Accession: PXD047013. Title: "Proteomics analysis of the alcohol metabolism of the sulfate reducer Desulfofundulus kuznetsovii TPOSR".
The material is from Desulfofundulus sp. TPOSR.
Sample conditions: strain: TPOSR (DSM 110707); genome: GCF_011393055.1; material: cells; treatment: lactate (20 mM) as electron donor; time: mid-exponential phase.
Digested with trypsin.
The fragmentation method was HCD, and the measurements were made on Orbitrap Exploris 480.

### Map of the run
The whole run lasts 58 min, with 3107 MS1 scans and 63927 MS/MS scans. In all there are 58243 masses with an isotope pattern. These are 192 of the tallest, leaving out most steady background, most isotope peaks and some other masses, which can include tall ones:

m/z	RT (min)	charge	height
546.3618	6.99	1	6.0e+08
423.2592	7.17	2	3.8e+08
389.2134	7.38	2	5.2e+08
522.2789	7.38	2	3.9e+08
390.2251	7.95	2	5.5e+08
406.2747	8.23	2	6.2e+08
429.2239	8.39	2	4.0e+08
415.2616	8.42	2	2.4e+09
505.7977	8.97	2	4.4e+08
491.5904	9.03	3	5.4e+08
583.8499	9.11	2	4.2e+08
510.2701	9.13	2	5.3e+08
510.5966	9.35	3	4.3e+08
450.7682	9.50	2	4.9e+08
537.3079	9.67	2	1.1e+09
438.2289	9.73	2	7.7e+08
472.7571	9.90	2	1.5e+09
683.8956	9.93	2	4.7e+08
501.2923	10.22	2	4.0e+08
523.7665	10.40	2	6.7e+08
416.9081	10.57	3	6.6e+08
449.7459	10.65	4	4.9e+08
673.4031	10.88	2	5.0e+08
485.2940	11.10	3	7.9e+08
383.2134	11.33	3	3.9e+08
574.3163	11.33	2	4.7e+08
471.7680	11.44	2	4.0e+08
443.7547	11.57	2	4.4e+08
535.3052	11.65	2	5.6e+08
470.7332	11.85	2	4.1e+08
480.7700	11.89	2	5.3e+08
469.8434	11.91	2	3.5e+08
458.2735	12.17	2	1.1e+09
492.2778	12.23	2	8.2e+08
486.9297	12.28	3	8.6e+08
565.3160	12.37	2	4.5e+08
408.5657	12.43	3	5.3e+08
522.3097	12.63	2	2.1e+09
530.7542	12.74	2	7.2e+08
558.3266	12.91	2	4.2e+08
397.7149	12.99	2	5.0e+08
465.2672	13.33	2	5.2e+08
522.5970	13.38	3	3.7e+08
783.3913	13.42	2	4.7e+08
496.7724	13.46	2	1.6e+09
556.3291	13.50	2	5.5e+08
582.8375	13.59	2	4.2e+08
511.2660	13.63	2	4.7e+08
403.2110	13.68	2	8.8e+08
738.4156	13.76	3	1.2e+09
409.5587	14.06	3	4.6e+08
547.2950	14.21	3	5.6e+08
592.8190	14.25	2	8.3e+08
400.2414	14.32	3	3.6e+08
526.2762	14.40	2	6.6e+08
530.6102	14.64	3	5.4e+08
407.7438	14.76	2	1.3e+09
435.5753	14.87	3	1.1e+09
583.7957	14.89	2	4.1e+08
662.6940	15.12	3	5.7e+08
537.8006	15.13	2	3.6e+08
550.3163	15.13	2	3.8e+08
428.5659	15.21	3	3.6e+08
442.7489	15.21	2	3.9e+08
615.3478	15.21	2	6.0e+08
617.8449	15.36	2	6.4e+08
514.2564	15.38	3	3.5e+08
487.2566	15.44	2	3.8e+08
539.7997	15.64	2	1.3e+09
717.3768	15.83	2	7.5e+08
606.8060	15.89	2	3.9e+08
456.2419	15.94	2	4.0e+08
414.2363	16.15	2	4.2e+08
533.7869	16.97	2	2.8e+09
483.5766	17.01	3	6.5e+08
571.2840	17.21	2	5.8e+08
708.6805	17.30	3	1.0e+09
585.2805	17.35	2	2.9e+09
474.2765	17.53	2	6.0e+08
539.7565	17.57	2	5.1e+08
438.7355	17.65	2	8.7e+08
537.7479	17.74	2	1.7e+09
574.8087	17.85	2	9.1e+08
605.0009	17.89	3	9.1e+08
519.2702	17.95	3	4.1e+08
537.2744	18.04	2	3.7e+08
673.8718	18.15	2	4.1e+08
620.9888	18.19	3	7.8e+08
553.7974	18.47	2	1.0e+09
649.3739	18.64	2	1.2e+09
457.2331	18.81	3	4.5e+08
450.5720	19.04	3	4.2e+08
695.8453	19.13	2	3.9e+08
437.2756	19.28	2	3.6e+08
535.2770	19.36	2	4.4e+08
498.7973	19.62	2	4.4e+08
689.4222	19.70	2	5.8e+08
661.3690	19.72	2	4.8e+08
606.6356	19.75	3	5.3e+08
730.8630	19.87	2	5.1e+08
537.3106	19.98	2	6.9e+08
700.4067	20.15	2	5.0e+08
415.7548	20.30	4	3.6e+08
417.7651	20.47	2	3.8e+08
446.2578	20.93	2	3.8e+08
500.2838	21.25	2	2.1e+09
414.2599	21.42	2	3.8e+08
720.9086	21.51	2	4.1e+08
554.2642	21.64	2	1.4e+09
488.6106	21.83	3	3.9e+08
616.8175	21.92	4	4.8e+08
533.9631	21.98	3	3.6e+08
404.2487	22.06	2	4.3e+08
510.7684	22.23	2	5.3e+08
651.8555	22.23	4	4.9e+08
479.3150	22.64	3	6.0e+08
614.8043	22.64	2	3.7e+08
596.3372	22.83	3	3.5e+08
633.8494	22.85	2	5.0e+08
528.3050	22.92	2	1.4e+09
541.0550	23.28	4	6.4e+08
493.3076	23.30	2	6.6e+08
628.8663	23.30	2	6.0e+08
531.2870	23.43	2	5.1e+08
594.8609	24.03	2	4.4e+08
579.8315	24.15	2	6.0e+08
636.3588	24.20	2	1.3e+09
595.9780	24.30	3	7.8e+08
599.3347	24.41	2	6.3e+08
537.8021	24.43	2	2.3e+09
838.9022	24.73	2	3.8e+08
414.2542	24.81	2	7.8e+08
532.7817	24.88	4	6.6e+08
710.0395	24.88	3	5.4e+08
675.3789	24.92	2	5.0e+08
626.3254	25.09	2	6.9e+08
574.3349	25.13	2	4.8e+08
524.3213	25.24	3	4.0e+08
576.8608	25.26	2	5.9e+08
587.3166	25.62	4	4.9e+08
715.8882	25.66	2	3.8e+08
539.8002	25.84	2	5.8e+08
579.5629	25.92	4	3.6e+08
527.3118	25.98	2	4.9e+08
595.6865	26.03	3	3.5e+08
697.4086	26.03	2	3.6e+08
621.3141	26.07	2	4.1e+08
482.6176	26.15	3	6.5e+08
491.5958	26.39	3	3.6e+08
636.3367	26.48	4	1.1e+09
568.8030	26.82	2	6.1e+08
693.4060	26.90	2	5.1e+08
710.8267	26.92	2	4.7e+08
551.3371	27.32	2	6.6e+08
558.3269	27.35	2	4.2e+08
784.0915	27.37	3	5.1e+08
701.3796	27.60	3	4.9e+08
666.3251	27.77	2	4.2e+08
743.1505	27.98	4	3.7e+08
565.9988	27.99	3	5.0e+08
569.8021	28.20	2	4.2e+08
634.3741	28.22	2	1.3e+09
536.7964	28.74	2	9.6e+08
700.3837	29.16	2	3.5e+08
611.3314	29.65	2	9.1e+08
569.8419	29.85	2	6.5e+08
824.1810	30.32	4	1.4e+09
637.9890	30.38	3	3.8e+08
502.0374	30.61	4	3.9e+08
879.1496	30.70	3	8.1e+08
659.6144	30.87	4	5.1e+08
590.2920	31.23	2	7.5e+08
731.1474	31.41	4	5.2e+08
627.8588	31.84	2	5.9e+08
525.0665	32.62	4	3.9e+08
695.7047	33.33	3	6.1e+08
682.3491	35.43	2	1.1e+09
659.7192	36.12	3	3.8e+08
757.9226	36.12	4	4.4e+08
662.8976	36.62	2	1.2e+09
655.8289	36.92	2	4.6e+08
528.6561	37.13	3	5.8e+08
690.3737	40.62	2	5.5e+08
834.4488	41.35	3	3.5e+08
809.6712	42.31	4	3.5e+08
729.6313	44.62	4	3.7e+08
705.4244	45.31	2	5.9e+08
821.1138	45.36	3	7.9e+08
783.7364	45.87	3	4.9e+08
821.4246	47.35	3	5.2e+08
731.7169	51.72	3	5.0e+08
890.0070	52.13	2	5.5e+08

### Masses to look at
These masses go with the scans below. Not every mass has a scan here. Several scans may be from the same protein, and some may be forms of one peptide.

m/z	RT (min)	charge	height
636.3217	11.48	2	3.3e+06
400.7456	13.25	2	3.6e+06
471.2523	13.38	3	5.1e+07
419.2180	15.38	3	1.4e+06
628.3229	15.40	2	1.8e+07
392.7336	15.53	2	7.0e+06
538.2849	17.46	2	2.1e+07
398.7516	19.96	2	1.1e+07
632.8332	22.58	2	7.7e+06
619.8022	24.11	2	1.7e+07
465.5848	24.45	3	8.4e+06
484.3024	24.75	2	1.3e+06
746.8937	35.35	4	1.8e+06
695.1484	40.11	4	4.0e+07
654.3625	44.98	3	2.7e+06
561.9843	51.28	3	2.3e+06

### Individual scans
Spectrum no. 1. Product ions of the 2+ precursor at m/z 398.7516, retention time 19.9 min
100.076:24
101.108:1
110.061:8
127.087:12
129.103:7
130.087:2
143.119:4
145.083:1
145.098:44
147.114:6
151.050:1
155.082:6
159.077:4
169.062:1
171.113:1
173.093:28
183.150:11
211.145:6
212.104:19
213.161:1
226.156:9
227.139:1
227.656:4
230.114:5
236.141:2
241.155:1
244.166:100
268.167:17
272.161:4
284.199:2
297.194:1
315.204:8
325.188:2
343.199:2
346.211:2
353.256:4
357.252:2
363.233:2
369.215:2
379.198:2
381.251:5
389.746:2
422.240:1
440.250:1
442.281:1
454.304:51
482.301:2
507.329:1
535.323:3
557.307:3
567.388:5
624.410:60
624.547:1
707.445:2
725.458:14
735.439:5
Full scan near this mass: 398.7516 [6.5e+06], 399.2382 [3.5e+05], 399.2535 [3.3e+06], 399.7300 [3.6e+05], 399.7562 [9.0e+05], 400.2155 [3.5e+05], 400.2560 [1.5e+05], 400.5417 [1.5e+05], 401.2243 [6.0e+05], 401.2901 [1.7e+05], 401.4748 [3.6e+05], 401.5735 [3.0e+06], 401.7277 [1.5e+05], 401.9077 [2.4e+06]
Marked peaks:
ion	m/z
y(1)	147.114
y(2)	244.166
y(3)	357.252
y(4)	454.304
y(4)(2+)	227.656
y(5)	567.388
y(5)(2+)	284.199
y(6)	624.410
y(7)	725.458
y(7)(2+)	363.233
b(2)	173.093
b(3)	230.114
b(4)	343.199
b(5)	440.250
y(1)-H2O	129.103
y(1)-NH3	130.087
y(2)-H2O	226.156
y(2)-NH3	227.139
y(7)-H2O	707.445
b(2)-H2O	155.082
b(3)-H2O	212.104
b(4)-H2O	325.188
b(5)-H2O	422.240
b(6)-H2O	535.323
a(2)	145.098
a(4)	315.204
p-H2O(2+)	389.746
internal-GL-CO	143.119
internal-TG	159.077
internal-GL	171.113
internal-LP-CO	183.150
internal-LP	211.145
internal-GLP	268.167
internal-TGL	272.161
internal-TGLP	369.215
internal-GLPI	381.251
Imm-K	101.108
Potential peptides:
  ATGLPIPK	0.99

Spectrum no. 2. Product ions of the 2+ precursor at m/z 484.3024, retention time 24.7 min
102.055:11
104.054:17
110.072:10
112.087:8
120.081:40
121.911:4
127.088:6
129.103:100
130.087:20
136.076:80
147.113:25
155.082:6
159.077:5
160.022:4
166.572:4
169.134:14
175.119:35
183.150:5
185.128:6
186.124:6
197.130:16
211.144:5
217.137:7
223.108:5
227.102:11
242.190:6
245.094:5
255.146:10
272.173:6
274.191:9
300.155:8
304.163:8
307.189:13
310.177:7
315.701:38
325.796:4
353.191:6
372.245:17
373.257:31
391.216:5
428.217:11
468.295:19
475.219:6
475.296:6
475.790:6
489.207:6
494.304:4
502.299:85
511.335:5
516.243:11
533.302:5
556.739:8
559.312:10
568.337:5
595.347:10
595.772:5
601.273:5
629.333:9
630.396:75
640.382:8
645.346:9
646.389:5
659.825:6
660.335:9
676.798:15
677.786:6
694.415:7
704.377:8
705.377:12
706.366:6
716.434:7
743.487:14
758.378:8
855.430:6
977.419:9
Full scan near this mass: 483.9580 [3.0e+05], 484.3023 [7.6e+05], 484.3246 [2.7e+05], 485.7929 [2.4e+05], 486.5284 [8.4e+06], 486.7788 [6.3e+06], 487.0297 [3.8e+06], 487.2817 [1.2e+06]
Marked peaks:
ion	m/z
y(1)	175.119
y(2)	274.191
y(3)	373.257
y(4)	502.299
y(5)	630.396
y(5)(2+)	315.701
y(6)	743.487
y(6)(2+)	372.245
b(5)	595.347
b(6)	694.415
y(5)-NH3(2+)	307.189
a(2)	197.130
p-H2O(2+)	475.296
p-NH3(2+)	475.790
Imm-E	102.055
Imm-R-NH3	112.087
Potential peptides:
  [-17.0265]-QIIKEVVR	0.99

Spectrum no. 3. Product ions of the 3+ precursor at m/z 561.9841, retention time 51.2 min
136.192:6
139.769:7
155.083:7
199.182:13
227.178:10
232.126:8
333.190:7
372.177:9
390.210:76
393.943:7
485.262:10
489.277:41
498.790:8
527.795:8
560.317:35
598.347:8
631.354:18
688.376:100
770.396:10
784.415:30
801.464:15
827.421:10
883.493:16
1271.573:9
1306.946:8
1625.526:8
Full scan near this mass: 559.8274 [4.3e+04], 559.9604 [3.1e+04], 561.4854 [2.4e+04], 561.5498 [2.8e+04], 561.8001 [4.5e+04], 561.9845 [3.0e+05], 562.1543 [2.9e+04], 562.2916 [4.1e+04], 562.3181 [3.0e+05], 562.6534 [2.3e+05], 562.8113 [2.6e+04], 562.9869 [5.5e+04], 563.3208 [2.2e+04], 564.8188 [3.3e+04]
Marked peaks:
ion	m/z
y(3)	333.190
y(4)	390.210
y(5)	489.277
y(6)	560.317
y(7)	631.354
y(8)	688.376
y(9)	801.464
b(2)	227.178
b(4)	485.262
b(5)	598.347
b(7)	784.415
a(2)	199.182
internal-LEE	372.177
Potential peptides:
  ILEELADVLGAAVGASR	0.99

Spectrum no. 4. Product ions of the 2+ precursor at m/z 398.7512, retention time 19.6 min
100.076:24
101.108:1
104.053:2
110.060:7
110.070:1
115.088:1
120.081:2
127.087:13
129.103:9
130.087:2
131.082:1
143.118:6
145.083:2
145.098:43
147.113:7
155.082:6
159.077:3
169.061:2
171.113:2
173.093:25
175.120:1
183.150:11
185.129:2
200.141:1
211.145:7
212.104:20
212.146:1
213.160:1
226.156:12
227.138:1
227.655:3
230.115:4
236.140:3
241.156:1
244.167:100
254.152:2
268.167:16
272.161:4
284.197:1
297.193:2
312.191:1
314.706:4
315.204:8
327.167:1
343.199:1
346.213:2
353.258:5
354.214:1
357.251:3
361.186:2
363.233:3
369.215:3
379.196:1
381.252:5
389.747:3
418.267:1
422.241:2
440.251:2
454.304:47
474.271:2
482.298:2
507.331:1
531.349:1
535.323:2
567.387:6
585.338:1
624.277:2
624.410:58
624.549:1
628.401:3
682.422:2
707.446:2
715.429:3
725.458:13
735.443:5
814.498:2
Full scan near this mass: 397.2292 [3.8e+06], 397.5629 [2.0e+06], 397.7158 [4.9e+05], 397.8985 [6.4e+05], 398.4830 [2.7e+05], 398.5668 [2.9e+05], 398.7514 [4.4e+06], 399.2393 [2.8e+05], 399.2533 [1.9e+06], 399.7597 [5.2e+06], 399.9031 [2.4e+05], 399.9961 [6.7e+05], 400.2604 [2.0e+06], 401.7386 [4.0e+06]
The same precursor as scan 1 and at about the same time. Shared peaks include scan 1's y(3), y(4), y(4)(2+), y(5), y(5)(2+), y(6), y(7) and y(7)(2+).
Marked peaks:
ion	m/z
y(1)	147.113
y(2)	244.167
y(3)	357.251
y(4)	454.304
y(4)(2+)	227.655
y(5)	567.387
y(5)(2+)	284.197
y(6)	624.410
y(7)	725.458
y(7)(2+)	363.233
b(2)	173.093
b(3)	230.115
b(4)	343.199
b(5)	440.251
y(1)-H2O	129.103
y(1)-NH3	130.087
y(2)-H2O	226.156
y(2)-NH3	227.138
y(7)-H2O	707.446
b(2)-H2O	155.082
b(3)-H2O	212.104
b(5)-H2O	422.241
b(6)-H2O	535.323
a(2)	145.098
a(4)	315.204
p-H2O(2+)	389.747
internal-TG-CO	131.082
internal-GL-CO	143.118
internal-TG	159.077
internal-GL	171.113
internal-LP-CO	183.150
internal-LP	211.145
internal-TGL-H2O	254.152
internal-GLP	268.167
internal-TGL	272.161
internal-TGLP	369.215
internal-GLPI	381.252
Imm-K	101.108
internal-LP isotope	212.146
Potential peptides:
  ATGLPIPK	0.99

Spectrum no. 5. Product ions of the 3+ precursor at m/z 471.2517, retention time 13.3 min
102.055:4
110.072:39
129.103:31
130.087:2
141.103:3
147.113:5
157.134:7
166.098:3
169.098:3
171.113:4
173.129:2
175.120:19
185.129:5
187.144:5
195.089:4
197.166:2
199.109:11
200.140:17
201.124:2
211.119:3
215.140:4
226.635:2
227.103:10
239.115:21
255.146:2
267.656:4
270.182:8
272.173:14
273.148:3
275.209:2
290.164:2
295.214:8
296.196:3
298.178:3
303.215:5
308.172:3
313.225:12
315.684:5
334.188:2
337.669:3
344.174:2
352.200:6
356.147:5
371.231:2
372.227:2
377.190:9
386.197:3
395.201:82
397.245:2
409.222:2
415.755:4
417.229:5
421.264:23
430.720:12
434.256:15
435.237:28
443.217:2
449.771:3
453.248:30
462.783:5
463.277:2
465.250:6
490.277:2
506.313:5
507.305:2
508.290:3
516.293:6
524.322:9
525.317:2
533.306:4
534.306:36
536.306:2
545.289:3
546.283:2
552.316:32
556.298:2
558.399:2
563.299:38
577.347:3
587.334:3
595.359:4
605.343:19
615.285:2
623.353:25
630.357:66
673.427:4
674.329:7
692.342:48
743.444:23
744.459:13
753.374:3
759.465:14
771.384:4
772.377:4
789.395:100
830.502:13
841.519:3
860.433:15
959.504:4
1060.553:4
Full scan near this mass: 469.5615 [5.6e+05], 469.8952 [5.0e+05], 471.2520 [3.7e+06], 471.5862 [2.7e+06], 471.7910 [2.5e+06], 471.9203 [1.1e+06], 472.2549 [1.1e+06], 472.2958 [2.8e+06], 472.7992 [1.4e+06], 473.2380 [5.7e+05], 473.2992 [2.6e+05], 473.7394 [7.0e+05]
Marked peaks:
ion	m/z
y(1)	175.120
y(2)	303.215
y(3)	434.256
y(4)	563.299
y(5)	692.342
y(6)	789.395
y(6)(2+)	395.201
y(7)	860.433
y(7)(2+)	430.720
y(8)	959.504
y(9)	1060.553
b(2)	239.115
b(3)	352.200
b(4)	453.248
b(5)	552.316
b(6)	623.353
y(3)-NH3	417.229
y(4)-H2O	545.289
y(4)-H2O(2+)	273.148
y(5)-H2O	674.329
y(5)-H2O(2+)	337.669
y(6)-H2O	771.384
y(6)-H2O(2+)	386.197
b(3)-H2O	334.188
b(4)-H2O	435.237
b(5)-H2O	534.306
b(5)-H2O(2+)	267.656
b(6)-H2O	605.343
a(2)	211.119
a(5)	524.322
a(6)	595.359
p-H2O(3+)	465.250
internal-AP-CO	141.103
internal-AP	169.098
internal-VA	171.113
internal-TV-CO	173.129
internal-TL-CO	187.144
internal-PE-CO	199.109
internal-TV	201.124
internal-TL	215.140
internal-PE	227.103
internal-PEE	356.147
internal-PEEMK	615.285
Imm-E	102.055
Imm-H	110.072
Potential peptides:
  HTLTVAPEEMKR	0.99

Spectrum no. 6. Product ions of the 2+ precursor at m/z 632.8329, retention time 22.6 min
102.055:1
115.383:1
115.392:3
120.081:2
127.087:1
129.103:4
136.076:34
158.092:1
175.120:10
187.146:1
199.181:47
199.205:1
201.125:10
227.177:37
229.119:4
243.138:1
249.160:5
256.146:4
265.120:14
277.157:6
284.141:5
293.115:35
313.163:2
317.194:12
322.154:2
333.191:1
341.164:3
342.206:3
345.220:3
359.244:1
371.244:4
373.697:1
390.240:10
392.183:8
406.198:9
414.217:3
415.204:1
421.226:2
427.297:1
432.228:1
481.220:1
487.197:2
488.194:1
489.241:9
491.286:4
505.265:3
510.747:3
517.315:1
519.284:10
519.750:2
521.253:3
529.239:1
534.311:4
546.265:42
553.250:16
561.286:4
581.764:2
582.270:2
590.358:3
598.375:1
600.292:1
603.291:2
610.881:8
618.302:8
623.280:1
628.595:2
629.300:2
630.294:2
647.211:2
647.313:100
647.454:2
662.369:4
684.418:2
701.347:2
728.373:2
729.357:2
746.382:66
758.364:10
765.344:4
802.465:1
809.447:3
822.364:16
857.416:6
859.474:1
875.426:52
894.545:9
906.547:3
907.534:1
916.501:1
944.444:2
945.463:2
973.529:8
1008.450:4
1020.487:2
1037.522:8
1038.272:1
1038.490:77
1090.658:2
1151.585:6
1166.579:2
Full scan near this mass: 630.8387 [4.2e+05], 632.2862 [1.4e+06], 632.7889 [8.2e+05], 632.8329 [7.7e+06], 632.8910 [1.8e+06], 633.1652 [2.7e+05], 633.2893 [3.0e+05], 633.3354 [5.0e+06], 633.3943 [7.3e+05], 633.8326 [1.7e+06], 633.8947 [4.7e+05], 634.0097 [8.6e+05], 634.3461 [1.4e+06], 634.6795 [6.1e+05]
Marked peaks:
ion	m/z
y(1)	175.120
y(3)	317.194
y(5)	489.241
y(6)	546.265
y(7)	647.313
y(8)	746.382
y(8)(2+)	373.697
y(9)	875.426
y(10)	1038.490
y(10)(2+)	519.750
y(11)	1151.585
b(2)	227.177
b(3)	390.240
b(4)	519.284
y(1)-NH3	158.092
y(6)-NH3	529.239
y(6)-NH3(2+)	265.120
y(7)-H2O	629.300
y(8)-H2O	728.373
y(8)-NH3	729.357
y(9)-H2O	857.416
y(10)-H2O	1020.487
y(10)-H2O(2+)	510.747
a(2)	199.181
a(4)	491.286
internal-VT	201.125
internal-LY-CO	249.160
internal-LY	277.157
internal-YE	293.115
internal-YEV	392.183
internal-LYE	406.198
internal-LYEV	505.265
Imm-E	102.055
Imm-Y	136.076
Potential peptides:
  LLYEVTGGDAAR	0.99
Probably co-isolated: VEGGNFQLVM[+15.9949]R (2+), giving b(2) 229.119, y(2) 322.154, y(3) 421.226, y(4) 534.311, y(5) 662.369, y(9) 1037.522

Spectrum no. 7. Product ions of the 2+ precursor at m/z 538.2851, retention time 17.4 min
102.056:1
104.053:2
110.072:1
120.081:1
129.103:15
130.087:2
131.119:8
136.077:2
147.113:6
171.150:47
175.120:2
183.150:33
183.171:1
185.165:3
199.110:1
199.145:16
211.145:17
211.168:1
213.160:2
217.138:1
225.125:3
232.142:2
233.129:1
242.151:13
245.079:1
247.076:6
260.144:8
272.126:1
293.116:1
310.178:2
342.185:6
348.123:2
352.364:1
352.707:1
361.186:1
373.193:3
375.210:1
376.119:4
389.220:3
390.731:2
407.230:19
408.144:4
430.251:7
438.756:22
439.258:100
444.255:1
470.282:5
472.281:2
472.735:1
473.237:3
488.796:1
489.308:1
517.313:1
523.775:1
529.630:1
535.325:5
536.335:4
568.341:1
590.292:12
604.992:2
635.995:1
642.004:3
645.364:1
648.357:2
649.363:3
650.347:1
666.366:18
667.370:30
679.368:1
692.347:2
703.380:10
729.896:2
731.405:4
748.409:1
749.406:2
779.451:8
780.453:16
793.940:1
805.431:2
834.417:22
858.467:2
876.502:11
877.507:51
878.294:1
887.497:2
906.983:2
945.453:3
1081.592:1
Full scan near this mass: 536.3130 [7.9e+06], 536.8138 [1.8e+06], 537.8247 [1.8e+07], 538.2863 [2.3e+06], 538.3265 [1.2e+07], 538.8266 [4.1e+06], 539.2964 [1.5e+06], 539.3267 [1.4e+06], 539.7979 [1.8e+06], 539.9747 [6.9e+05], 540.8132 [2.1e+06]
Marked peaks:
ion	m/z
y(1)	175.120
y(2)	232.142
y(3)	361.186
y(5)	590.292
y(6)	703.380
y(7)	834.417
b(2)	242.151
b(3)	373.193
y(8)-NH3	945.453
y(8)-H2O(2+)	472.735
b(2)-NH3	225.125
Imm-E	102.056
Imm-M	104.053
Potential peptides:
  LQMITQEGR	0.90
Probably co-isolated: VVPIMKPYK (2+), giving y(1) 147.113, b(2) 199.145, y(2) 310.178, y(3) 407.230, y(4) 535.325, y(5) 666.366, y(6) 779.451, y(7) 876.502

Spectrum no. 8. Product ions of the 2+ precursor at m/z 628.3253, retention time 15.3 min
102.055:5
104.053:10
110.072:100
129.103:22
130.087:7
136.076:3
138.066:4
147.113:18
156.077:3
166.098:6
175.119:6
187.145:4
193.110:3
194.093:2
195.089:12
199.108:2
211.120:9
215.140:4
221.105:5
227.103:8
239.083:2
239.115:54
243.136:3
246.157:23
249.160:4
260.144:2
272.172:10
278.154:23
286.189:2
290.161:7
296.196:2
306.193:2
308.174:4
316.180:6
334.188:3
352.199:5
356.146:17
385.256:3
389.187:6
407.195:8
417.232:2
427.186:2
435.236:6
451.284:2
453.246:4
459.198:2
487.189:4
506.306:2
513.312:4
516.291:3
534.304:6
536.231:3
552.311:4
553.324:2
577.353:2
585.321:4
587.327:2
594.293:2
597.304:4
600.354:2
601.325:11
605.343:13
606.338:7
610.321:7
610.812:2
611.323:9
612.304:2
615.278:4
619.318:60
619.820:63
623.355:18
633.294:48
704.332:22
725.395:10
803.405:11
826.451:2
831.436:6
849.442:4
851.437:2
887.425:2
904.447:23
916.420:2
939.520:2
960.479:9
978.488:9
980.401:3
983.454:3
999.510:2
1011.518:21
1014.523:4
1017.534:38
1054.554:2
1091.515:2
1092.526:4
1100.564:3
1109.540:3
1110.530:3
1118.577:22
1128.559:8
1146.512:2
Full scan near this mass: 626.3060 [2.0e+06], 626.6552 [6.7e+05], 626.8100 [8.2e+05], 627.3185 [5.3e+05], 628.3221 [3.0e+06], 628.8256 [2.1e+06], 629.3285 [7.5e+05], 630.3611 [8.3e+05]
Against scan 5, the neutral mass is about 156.10 Da lighter. Shared peaks include scan 5's b(2), b(3), b(4), b(5) and b(6). Moved by the same mass: scan 5's y(2) to 147.113 (y(1) here), y(3) to 278.154 (y(2) here), y(4) to 407.195 (y(3) here), y(5) to 536.231 (y(4) here), y(6) to 633.294 (y(5) here).
Marked peaks:
ion	m/z
y(1)	147.113
y(2)	278.154
y(3)	407.195
y(4)	536.231
y(5)	633.294
y(6)	704.332
y(7)	803.405
y(8)	904.447
y(9)	1017.534
y(10)	1118.577
b(2)	239.115
b(3)	352.199
b(4)	453.246
b(5)	552.311
b(6)	623.355
b(8)	849.442
b(9)	978.488
b(10)	1109.540
y(1)-H2O	129.103
y(1)-NH3	130.087
y(2)-H2O	260.144
y(3)-H2O	389.187
y(5)-H2O	615.278
y(8)-NH3	887.425
y(9)-H2O	999.510
y(10)-H2O	1100.564
b(2)-H2O	221.105
b(3)-H2O	334.188
b(4)-H2O	435.236
b(5)-H2O	534.304
b(6)-H2O	605.343
b(8)-H2O	831.436
b(9)-H2O	960.479
b(10)-H2O	1091.515
a(2)	211.120
p-H2O(2+)	619.318
p-NH3(2+)	619.820
internal-TL-CO	187.145
internal-PE-CO	199.108
internal-TL	215.140
internal-PE	227.103
internal-PEE	356.146
internal-APEE	427.186
internal-PEEM	487.189
Imm-E	102.055
Imm-M	104.053
Imm-H	110.072
Potential peptides:
  HTLTVAPEEMK	0.99

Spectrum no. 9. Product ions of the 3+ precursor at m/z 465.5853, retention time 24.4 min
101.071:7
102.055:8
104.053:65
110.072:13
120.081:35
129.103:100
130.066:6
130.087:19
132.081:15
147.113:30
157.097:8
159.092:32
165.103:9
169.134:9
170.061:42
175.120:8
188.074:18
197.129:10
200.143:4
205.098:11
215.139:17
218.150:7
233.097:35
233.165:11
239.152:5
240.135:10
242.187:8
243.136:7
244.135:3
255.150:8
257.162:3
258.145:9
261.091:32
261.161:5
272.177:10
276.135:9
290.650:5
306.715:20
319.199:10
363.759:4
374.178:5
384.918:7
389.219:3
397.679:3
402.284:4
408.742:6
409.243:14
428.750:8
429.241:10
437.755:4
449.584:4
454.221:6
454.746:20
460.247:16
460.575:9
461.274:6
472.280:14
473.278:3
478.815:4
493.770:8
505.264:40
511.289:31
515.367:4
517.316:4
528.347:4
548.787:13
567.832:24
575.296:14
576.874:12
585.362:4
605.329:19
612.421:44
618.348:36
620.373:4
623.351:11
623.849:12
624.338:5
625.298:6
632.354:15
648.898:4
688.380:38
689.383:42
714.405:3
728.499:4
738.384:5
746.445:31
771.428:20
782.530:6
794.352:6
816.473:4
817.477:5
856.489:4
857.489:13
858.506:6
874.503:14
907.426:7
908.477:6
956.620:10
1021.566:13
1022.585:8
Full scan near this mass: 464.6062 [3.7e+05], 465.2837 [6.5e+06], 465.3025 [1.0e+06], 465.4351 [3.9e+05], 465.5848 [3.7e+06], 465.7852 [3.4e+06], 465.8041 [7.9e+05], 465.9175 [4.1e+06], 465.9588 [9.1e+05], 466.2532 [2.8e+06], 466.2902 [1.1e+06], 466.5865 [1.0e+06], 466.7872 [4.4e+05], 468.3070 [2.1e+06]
Marked peaks:
ion	m/z
y(1)	147.113
y(2)	218.150
y(3)	319.199
y(5)	505.264
y(6)	618.348
y(7)	746.445
y(8)	874.503
y(8)(2+)	437.755
y(9)	1021.566
y(9)(2+)	511.289
y(10)(2+)	567.832
y(11)(2+)	632.354
b(2)	261.091
b(3)	374.178
y(1)-H2O	129.103
y(1)-NH3	130.087
y(8)-H2O	856.489
y(8)-H2O(2+)	428.750
y(8)-NH3(2+)	429.241
y(11)-H2O(2+)	623.351
a(2)	233.097
internal-IFQ	389.219
internal-IFQK	517.316
Imm-Q	101.071
Imm-E	102.055
Imm-M	104.053
Imm-F	120.081
y(11)-H2O(2+) isotope	623.849
Potential peptides:
  MEIFQKIGETAK	0.99

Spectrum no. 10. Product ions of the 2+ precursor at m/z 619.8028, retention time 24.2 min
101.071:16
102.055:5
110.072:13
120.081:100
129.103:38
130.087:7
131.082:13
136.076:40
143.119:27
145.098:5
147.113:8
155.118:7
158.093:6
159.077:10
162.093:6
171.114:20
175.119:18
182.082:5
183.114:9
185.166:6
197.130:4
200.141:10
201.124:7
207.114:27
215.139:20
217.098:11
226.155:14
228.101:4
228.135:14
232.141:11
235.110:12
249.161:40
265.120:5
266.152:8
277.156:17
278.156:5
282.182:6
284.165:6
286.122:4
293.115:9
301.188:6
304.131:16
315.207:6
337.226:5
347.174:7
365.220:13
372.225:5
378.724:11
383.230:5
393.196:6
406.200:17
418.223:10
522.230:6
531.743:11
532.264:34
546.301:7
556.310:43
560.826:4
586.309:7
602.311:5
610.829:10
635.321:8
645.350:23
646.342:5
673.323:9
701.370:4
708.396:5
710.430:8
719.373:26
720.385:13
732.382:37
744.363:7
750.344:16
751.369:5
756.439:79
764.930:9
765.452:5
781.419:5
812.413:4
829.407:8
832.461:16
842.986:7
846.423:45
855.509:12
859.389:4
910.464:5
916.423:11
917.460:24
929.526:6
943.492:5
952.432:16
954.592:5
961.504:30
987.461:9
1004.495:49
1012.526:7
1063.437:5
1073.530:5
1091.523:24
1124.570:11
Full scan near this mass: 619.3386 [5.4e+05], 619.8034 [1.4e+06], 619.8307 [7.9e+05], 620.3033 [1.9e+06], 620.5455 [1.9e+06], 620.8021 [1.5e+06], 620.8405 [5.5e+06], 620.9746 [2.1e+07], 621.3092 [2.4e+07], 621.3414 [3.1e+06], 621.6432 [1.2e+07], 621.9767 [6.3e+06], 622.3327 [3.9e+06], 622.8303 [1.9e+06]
Marked peaks:
ion	m/z
y(1)	175.119
y(2)	232.141
y(3)	418.223
y(4)	532.264
y(5)	645.350
y(6)	732.382
y(7)	846.423
y(8)	917.460
y(9)	1004.495
y(10)	1091.523
b(2)	235.110
y(1)-NH3	158.093
y(7)-NH3	829.407
y(9)-NH3	987.461
y(10)-H2O	1073.530
b(2)-H2O	217.098
b(3)-H2O	304.131
a(2)	207.114
Imm-F	120.081
Potential peptides:
  FSSANSINWGR	0.99

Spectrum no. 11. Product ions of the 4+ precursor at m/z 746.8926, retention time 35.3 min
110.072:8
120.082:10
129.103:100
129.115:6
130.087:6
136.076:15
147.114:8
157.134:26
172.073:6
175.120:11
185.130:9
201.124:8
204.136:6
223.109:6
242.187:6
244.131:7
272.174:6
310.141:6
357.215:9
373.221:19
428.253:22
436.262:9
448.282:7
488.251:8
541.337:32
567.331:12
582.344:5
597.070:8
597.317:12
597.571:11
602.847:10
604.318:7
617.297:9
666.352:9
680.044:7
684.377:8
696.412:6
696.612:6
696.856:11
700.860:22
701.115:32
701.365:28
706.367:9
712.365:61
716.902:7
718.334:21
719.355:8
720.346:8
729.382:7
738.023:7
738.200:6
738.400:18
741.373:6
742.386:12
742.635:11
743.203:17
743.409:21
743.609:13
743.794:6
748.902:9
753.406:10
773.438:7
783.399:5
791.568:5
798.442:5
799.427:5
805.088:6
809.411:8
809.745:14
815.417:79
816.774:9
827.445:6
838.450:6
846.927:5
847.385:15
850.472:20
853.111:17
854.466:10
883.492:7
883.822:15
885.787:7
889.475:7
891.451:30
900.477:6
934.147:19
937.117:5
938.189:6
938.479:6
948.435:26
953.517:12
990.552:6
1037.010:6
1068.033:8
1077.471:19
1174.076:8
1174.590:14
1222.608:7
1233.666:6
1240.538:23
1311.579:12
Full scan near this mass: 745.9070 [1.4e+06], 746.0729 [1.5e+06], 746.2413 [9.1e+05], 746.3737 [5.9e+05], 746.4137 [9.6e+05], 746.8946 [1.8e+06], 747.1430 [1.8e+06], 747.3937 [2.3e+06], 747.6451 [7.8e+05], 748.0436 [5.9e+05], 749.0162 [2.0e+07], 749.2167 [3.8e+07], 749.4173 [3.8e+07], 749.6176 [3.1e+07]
Marked peaks: no assignments
Potential peptides: none found

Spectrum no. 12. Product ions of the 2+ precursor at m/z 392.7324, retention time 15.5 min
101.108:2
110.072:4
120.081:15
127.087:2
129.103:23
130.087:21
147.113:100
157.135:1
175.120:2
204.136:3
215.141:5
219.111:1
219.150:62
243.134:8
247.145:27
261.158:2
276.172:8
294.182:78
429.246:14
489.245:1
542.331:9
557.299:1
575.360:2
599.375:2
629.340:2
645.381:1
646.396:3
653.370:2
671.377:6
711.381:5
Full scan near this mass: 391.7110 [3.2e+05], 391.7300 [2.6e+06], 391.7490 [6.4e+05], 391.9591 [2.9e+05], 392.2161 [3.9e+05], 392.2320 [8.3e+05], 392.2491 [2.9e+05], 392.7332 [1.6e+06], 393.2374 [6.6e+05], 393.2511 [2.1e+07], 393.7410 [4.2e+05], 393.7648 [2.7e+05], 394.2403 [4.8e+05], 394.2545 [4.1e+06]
Marked peaks:
ion	m/z
y(1)	147.113
y(2)	204.136
y(3)	261.158
y(5)	429.246
y(6)	542.331
y(7)	671.377
b(2)	243.134
y(1)-H2O	129.103
y(1)-NH3	130.087
y(7)-H2O	653.370
a(2)	215.141
Imm-K	101.108
Potential peptides:
  IELPAGGK	0.99

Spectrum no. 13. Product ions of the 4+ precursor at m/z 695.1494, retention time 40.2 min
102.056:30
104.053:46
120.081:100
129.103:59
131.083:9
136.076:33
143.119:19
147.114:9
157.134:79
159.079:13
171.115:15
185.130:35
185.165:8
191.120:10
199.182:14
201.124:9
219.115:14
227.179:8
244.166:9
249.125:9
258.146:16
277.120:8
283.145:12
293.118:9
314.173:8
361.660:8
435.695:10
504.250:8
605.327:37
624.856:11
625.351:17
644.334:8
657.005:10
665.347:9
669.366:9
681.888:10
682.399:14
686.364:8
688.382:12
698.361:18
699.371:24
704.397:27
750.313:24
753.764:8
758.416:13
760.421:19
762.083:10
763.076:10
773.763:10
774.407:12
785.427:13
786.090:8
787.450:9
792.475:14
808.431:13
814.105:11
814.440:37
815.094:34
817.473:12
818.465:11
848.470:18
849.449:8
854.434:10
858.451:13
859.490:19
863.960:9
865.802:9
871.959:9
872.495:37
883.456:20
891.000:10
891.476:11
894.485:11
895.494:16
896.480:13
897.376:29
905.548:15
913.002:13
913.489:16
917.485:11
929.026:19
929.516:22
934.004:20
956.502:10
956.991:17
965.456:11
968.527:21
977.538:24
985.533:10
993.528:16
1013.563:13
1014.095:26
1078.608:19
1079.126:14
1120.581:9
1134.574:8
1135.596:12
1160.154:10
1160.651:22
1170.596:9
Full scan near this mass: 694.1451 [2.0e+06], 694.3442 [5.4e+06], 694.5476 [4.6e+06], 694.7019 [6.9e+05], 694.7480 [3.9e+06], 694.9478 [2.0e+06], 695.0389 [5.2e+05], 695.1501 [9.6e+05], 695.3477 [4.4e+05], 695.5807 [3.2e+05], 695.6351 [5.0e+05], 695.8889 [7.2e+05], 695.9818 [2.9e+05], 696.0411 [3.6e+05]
Marked peaks: no assignments
Potential peptides: unknown

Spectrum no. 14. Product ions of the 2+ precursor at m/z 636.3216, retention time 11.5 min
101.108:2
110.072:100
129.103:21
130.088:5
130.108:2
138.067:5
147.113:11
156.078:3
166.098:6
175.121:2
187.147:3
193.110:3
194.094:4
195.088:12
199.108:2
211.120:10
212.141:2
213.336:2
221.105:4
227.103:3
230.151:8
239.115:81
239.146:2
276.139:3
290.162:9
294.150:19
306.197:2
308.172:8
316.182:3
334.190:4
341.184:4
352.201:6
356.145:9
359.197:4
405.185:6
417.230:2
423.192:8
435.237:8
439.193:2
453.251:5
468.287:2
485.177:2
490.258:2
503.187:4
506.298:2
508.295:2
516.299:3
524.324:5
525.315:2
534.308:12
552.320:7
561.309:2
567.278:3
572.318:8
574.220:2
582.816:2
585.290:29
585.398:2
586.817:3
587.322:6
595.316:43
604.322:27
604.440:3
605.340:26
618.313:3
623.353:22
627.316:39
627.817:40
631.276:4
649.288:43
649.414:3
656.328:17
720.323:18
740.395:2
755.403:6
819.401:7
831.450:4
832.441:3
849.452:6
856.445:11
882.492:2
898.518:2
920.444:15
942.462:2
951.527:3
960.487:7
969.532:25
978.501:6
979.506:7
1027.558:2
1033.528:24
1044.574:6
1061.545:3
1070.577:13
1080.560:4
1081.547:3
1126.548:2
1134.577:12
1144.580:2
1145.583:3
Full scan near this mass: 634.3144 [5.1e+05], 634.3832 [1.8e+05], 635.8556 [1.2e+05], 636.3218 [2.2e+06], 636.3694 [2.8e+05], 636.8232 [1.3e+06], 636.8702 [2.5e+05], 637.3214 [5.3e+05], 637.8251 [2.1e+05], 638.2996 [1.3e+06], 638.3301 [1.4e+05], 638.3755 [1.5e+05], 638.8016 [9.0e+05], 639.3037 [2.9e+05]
Relative to scan 8, the neutral mass is about 15.99 Da heavier. Shared peaks include scan 8's b(2), b(3), b(4), b(5), b(6), b(8), b(9) and y(1). Shifted by that mass: that scan's y(2) to 294.150, y(3) to 423.192, y(5) to 649.288, y(6) to 720.323, y(7) to 819.401.
Marked peaks:
ion	m/z
y(1)	147.113
y(2)	294.150
y(3)	423.192
y(5)	649.288
y(6)	720.323
y(7)	819.401
y(8)	920.444
y(9)	1033.528
y(10)	1134.577
b(2)	239.115
b(3)	352.201
b(4)	453.251
b(5)	552.320
b(6)	623.353
b(8)	849.452
b(9)	978.501
y(1)-H2O	129.103
y(1)-NH3	130.088
y(2)-CH4SO	230.151
y(2)-H2O	276.139
y(3)-CH4SO	359.197
y(3)-H2O	405.185
y(5)-CH4SO	585.290
y(5)-H2O	631.276
y(6)-CH4SO	656.328
y(8)-CH4SO	856.445
y(9)-CH4SO	969.532
y(10)-CH4SO	1070.577
b(2)-H2O	221.105
b(3)-H2O	334.190
b(4)-H2O	435.237
b(5)-H2O	534.308
b(6)-H2O	605.340
b(8)-H2O	831.450
b(9)-H2O	960.487
a(2)	211.120
a(5)	524.324
p-CH4SO(2+)	604.322
p-H2O(2+)	627.316
p-NH3(2+)	627.817
internal-PE-CO	199.108
internal-PE	227.103
internal-PEE	356.145
internal-PEEM[+15.9949]	503.187
Imm-K	101.108
Imm-H	110.072
y(1)-H2O isotope	130.108
b(9) isotope	979.506
Potential peptides:
  HTLTVAPEEM[+15.9949]K	0.99

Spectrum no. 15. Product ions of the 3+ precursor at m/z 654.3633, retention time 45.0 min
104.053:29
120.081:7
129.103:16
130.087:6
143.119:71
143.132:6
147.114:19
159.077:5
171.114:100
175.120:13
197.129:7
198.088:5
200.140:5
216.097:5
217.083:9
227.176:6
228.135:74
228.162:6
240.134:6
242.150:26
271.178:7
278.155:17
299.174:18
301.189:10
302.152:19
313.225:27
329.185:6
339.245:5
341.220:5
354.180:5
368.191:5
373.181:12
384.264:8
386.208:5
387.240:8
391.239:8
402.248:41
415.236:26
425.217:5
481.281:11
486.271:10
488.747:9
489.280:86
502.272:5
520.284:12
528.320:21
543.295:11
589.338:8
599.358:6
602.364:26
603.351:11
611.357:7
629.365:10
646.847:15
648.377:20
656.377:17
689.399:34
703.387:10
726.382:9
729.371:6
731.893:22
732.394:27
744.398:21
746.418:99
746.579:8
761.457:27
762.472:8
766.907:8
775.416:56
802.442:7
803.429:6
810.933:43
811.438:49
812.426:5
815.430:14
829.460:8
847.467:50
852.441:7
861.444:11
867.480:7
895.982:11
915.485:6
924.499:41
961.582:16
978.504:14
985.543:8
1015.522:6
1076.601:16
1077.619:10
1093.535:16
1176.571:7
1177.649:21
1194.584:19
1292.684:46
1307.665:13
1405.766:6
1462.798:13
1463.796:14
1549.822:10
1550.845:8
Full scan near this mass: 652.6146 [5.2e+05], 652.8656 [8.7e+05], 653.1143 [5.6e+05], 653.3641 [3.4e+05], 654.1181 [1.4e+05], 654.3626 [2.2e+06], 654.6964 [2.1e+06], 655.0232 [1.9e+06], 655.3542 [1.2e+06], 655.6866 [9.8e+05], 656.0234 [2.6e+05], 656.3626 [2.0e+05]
Marked peaks:
ion	m/z
y(1)	147.114
y(2)	278.155
y(3)	391.239
y(4)	520.284
y(5)	648.377
y(6)	761.457
y(8)	961.582
y(9)	1076.601
y(10)	1177.649
y(10)(2+)	589.338
y(11)	1292.684
y(11)(2+)	646.847
y(12)	1405.766
y(12)(2+)	703.387
y(13)	1462.798
y(13)(2+)	731.893
y(14)	1549.822
y(14)(2+)	775.416
y(15)(2+)	810.933
y(16)(2+)	867.480
y(17)(2+)	895.982
y(18)(2+)	924.499
b(2)	171.114
b(3)	228.135
b(4)	341.220
y(1)-H2O	129.103
y(1)-NH3	130.087
y(4)-H2O	502.272
y(14)-NH3(2+)	766.907
y(18)-H2O(2+)	915.485
b(6)-H2O	481.281
a(2)	143.119
a(3)	200.140
a(4)	313.225
internal-AS	159.077
internal-ASG-H2O	198.088
internal-ASG	216.097
internal-DT	217.083
internal-II	227.176
internal-GLA	242.150
internal-GGLA	299.174
internal-GLAS	329.185
Imm-M	104.053
y(13)(2+) isotope	732.394
y(15)(2+) isotope	811.438
y(13) isotope	1463.796
Potential peptides:
  IGGLASGIDTDSIIKELMK	0.99

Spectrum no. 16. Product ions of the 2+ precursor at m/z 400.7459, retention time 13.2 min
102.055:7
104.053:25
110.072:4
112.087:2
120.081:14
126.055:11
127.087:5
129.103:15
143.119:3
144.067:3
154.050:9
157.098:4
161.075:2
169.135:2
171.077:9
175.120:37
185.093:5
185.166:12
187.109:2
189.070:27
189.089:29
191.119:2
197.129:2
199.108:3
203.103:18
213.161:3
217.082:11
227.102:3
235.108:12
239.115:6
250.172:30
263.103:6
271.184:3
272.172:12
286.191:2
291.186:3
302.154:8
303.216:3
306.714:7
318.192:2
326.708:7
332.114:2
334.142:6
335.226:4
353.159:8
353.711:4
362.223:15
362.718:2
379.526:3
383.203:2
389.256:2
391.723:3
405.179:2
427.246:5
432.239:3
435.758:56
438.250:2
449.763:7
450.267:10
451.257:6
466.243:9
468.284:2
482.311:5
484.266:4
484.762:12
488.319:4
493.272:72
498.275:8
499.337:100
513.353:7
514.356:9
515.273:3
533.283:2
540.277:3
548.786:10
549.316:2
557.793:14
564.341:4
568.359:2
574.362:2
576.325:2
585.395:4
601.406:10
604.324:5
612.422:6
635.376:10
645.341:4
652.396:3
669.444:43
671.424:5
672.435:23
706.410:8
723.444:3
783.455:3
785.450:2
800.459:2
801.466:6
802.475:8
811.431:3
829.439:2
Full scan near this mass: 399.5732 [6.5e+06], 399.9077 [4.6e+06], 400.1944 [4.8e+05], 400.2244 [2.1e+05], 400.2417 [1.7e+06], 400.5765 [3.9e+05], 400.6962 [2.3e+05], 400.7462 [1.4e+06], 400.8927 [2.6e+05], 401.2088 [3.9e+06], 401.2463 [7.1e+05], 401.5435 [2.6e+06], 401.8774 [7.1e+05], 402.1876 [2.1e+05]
Marked peaks:
ion	m/z
y(1)	175.120
y(2)	303.216
y(4)	499.337
y(4)(2+)	250.172
y(5)	612.422
y(5)(2+)	306.714
y(6)	669.444
y(6)(2+)	335.226
b(2)	189.070
b(3)	302.154
b(5)	498.275
y(2)-NH3	286.191
y(4)-NH3	482.311
y(6)-NH3(2+)	326.708
a(2)	161.075
Imm-M	104.053
Imm-R-NH3	112.087
Potential peptides:
  MGLPVKR	0.90

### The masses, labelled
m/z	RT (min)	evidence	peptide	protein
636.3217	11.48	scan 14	HTLTVAPEEM[+15.9949]K	Threonine synthase (A0A1M6ALV0)
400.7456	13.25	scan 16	MGLPVKR	Threonine synthase (A0A1M6ALV0)
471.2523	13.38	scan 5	HTLTVAPEEMKR	Threonine synthase (A0A1M6ALV0)
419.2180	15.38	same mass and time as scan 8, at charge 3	HTLTVAPEEMK	Threonine synthase (A0A1M6ALV0)
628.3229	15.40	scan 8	HTLTVAPEEMK	Threonine synthase (A0A1M6ALV0)
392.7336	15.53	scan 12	IELPAGGK	Zinc-ribbon domain-containing protein (A0A1M6KQS1)
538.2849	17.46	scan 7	LQMITQEGR	Threonine synthase (A0A1M6ALV0)
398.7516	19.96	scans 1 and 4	ATGLPIPK	Threonine synthase (A0A1M6ALV0)
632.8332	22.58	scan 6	LLYEVTGGDAAR	Threonine synthase (A0A1M6ALV0)
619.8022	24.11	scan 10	FSSANSINWGR	Threonine synthase (A0A1M6ALV0)
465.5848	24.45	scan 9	MEIFQKIGETAK	Zinc-ribbon domain-containing protein (A0A1M6KQS1)
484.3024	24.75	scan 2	[-17.0265]-QIIKEVVR	Electron transfer flavoprotein subunit alpha/FixB family protein (A0A6N7IWT0)
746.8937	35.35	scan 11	unassigned	-
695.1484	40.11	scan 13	unassigned	-
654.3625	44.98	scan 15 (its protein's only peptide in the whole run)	IGGLASGIDTDSIIKELMK	Flagellar hook-associated protein 2 (A0A1M6K1K6) (rests on one peptide)
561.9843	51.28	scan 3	ILEELADVLGAAVGASR	Electron transfer flavoprotein subunit alpha/FixB family protein (A0A6N7IWT0)

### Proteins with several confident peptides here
- Scans 1, 4, 5, 6, 7, 8, 10, 14 and 16: 7 peptides of Threonine synthase (SAMN02745219_00187, A0A1M6ALV0, Desulfofundulus thermosubterraneus). These scans cover residues 178-186, 224-234, 282-288, 333-344, 461-468 and 480-491 of its 501 residues.
- Scans 2 and 3: 2 peptides of Electron transfer flavoprotein subunit alpha/FixB family protein (GFC01_17520, A0A6N7IWT0, Desulfofundulus thermobenzoicus). These scans cover residues 188-195 and 224-240 of its 326 residues.
- Scans 9 and 12: 2 peptides of Zinc-ribbon domain-containing protein (SAMN02745219_02949, A0A1M6KQS1, Desulfofundulus thermosubterraneus). These scans cover residues 1-12 and 106-113 of its 131 residues.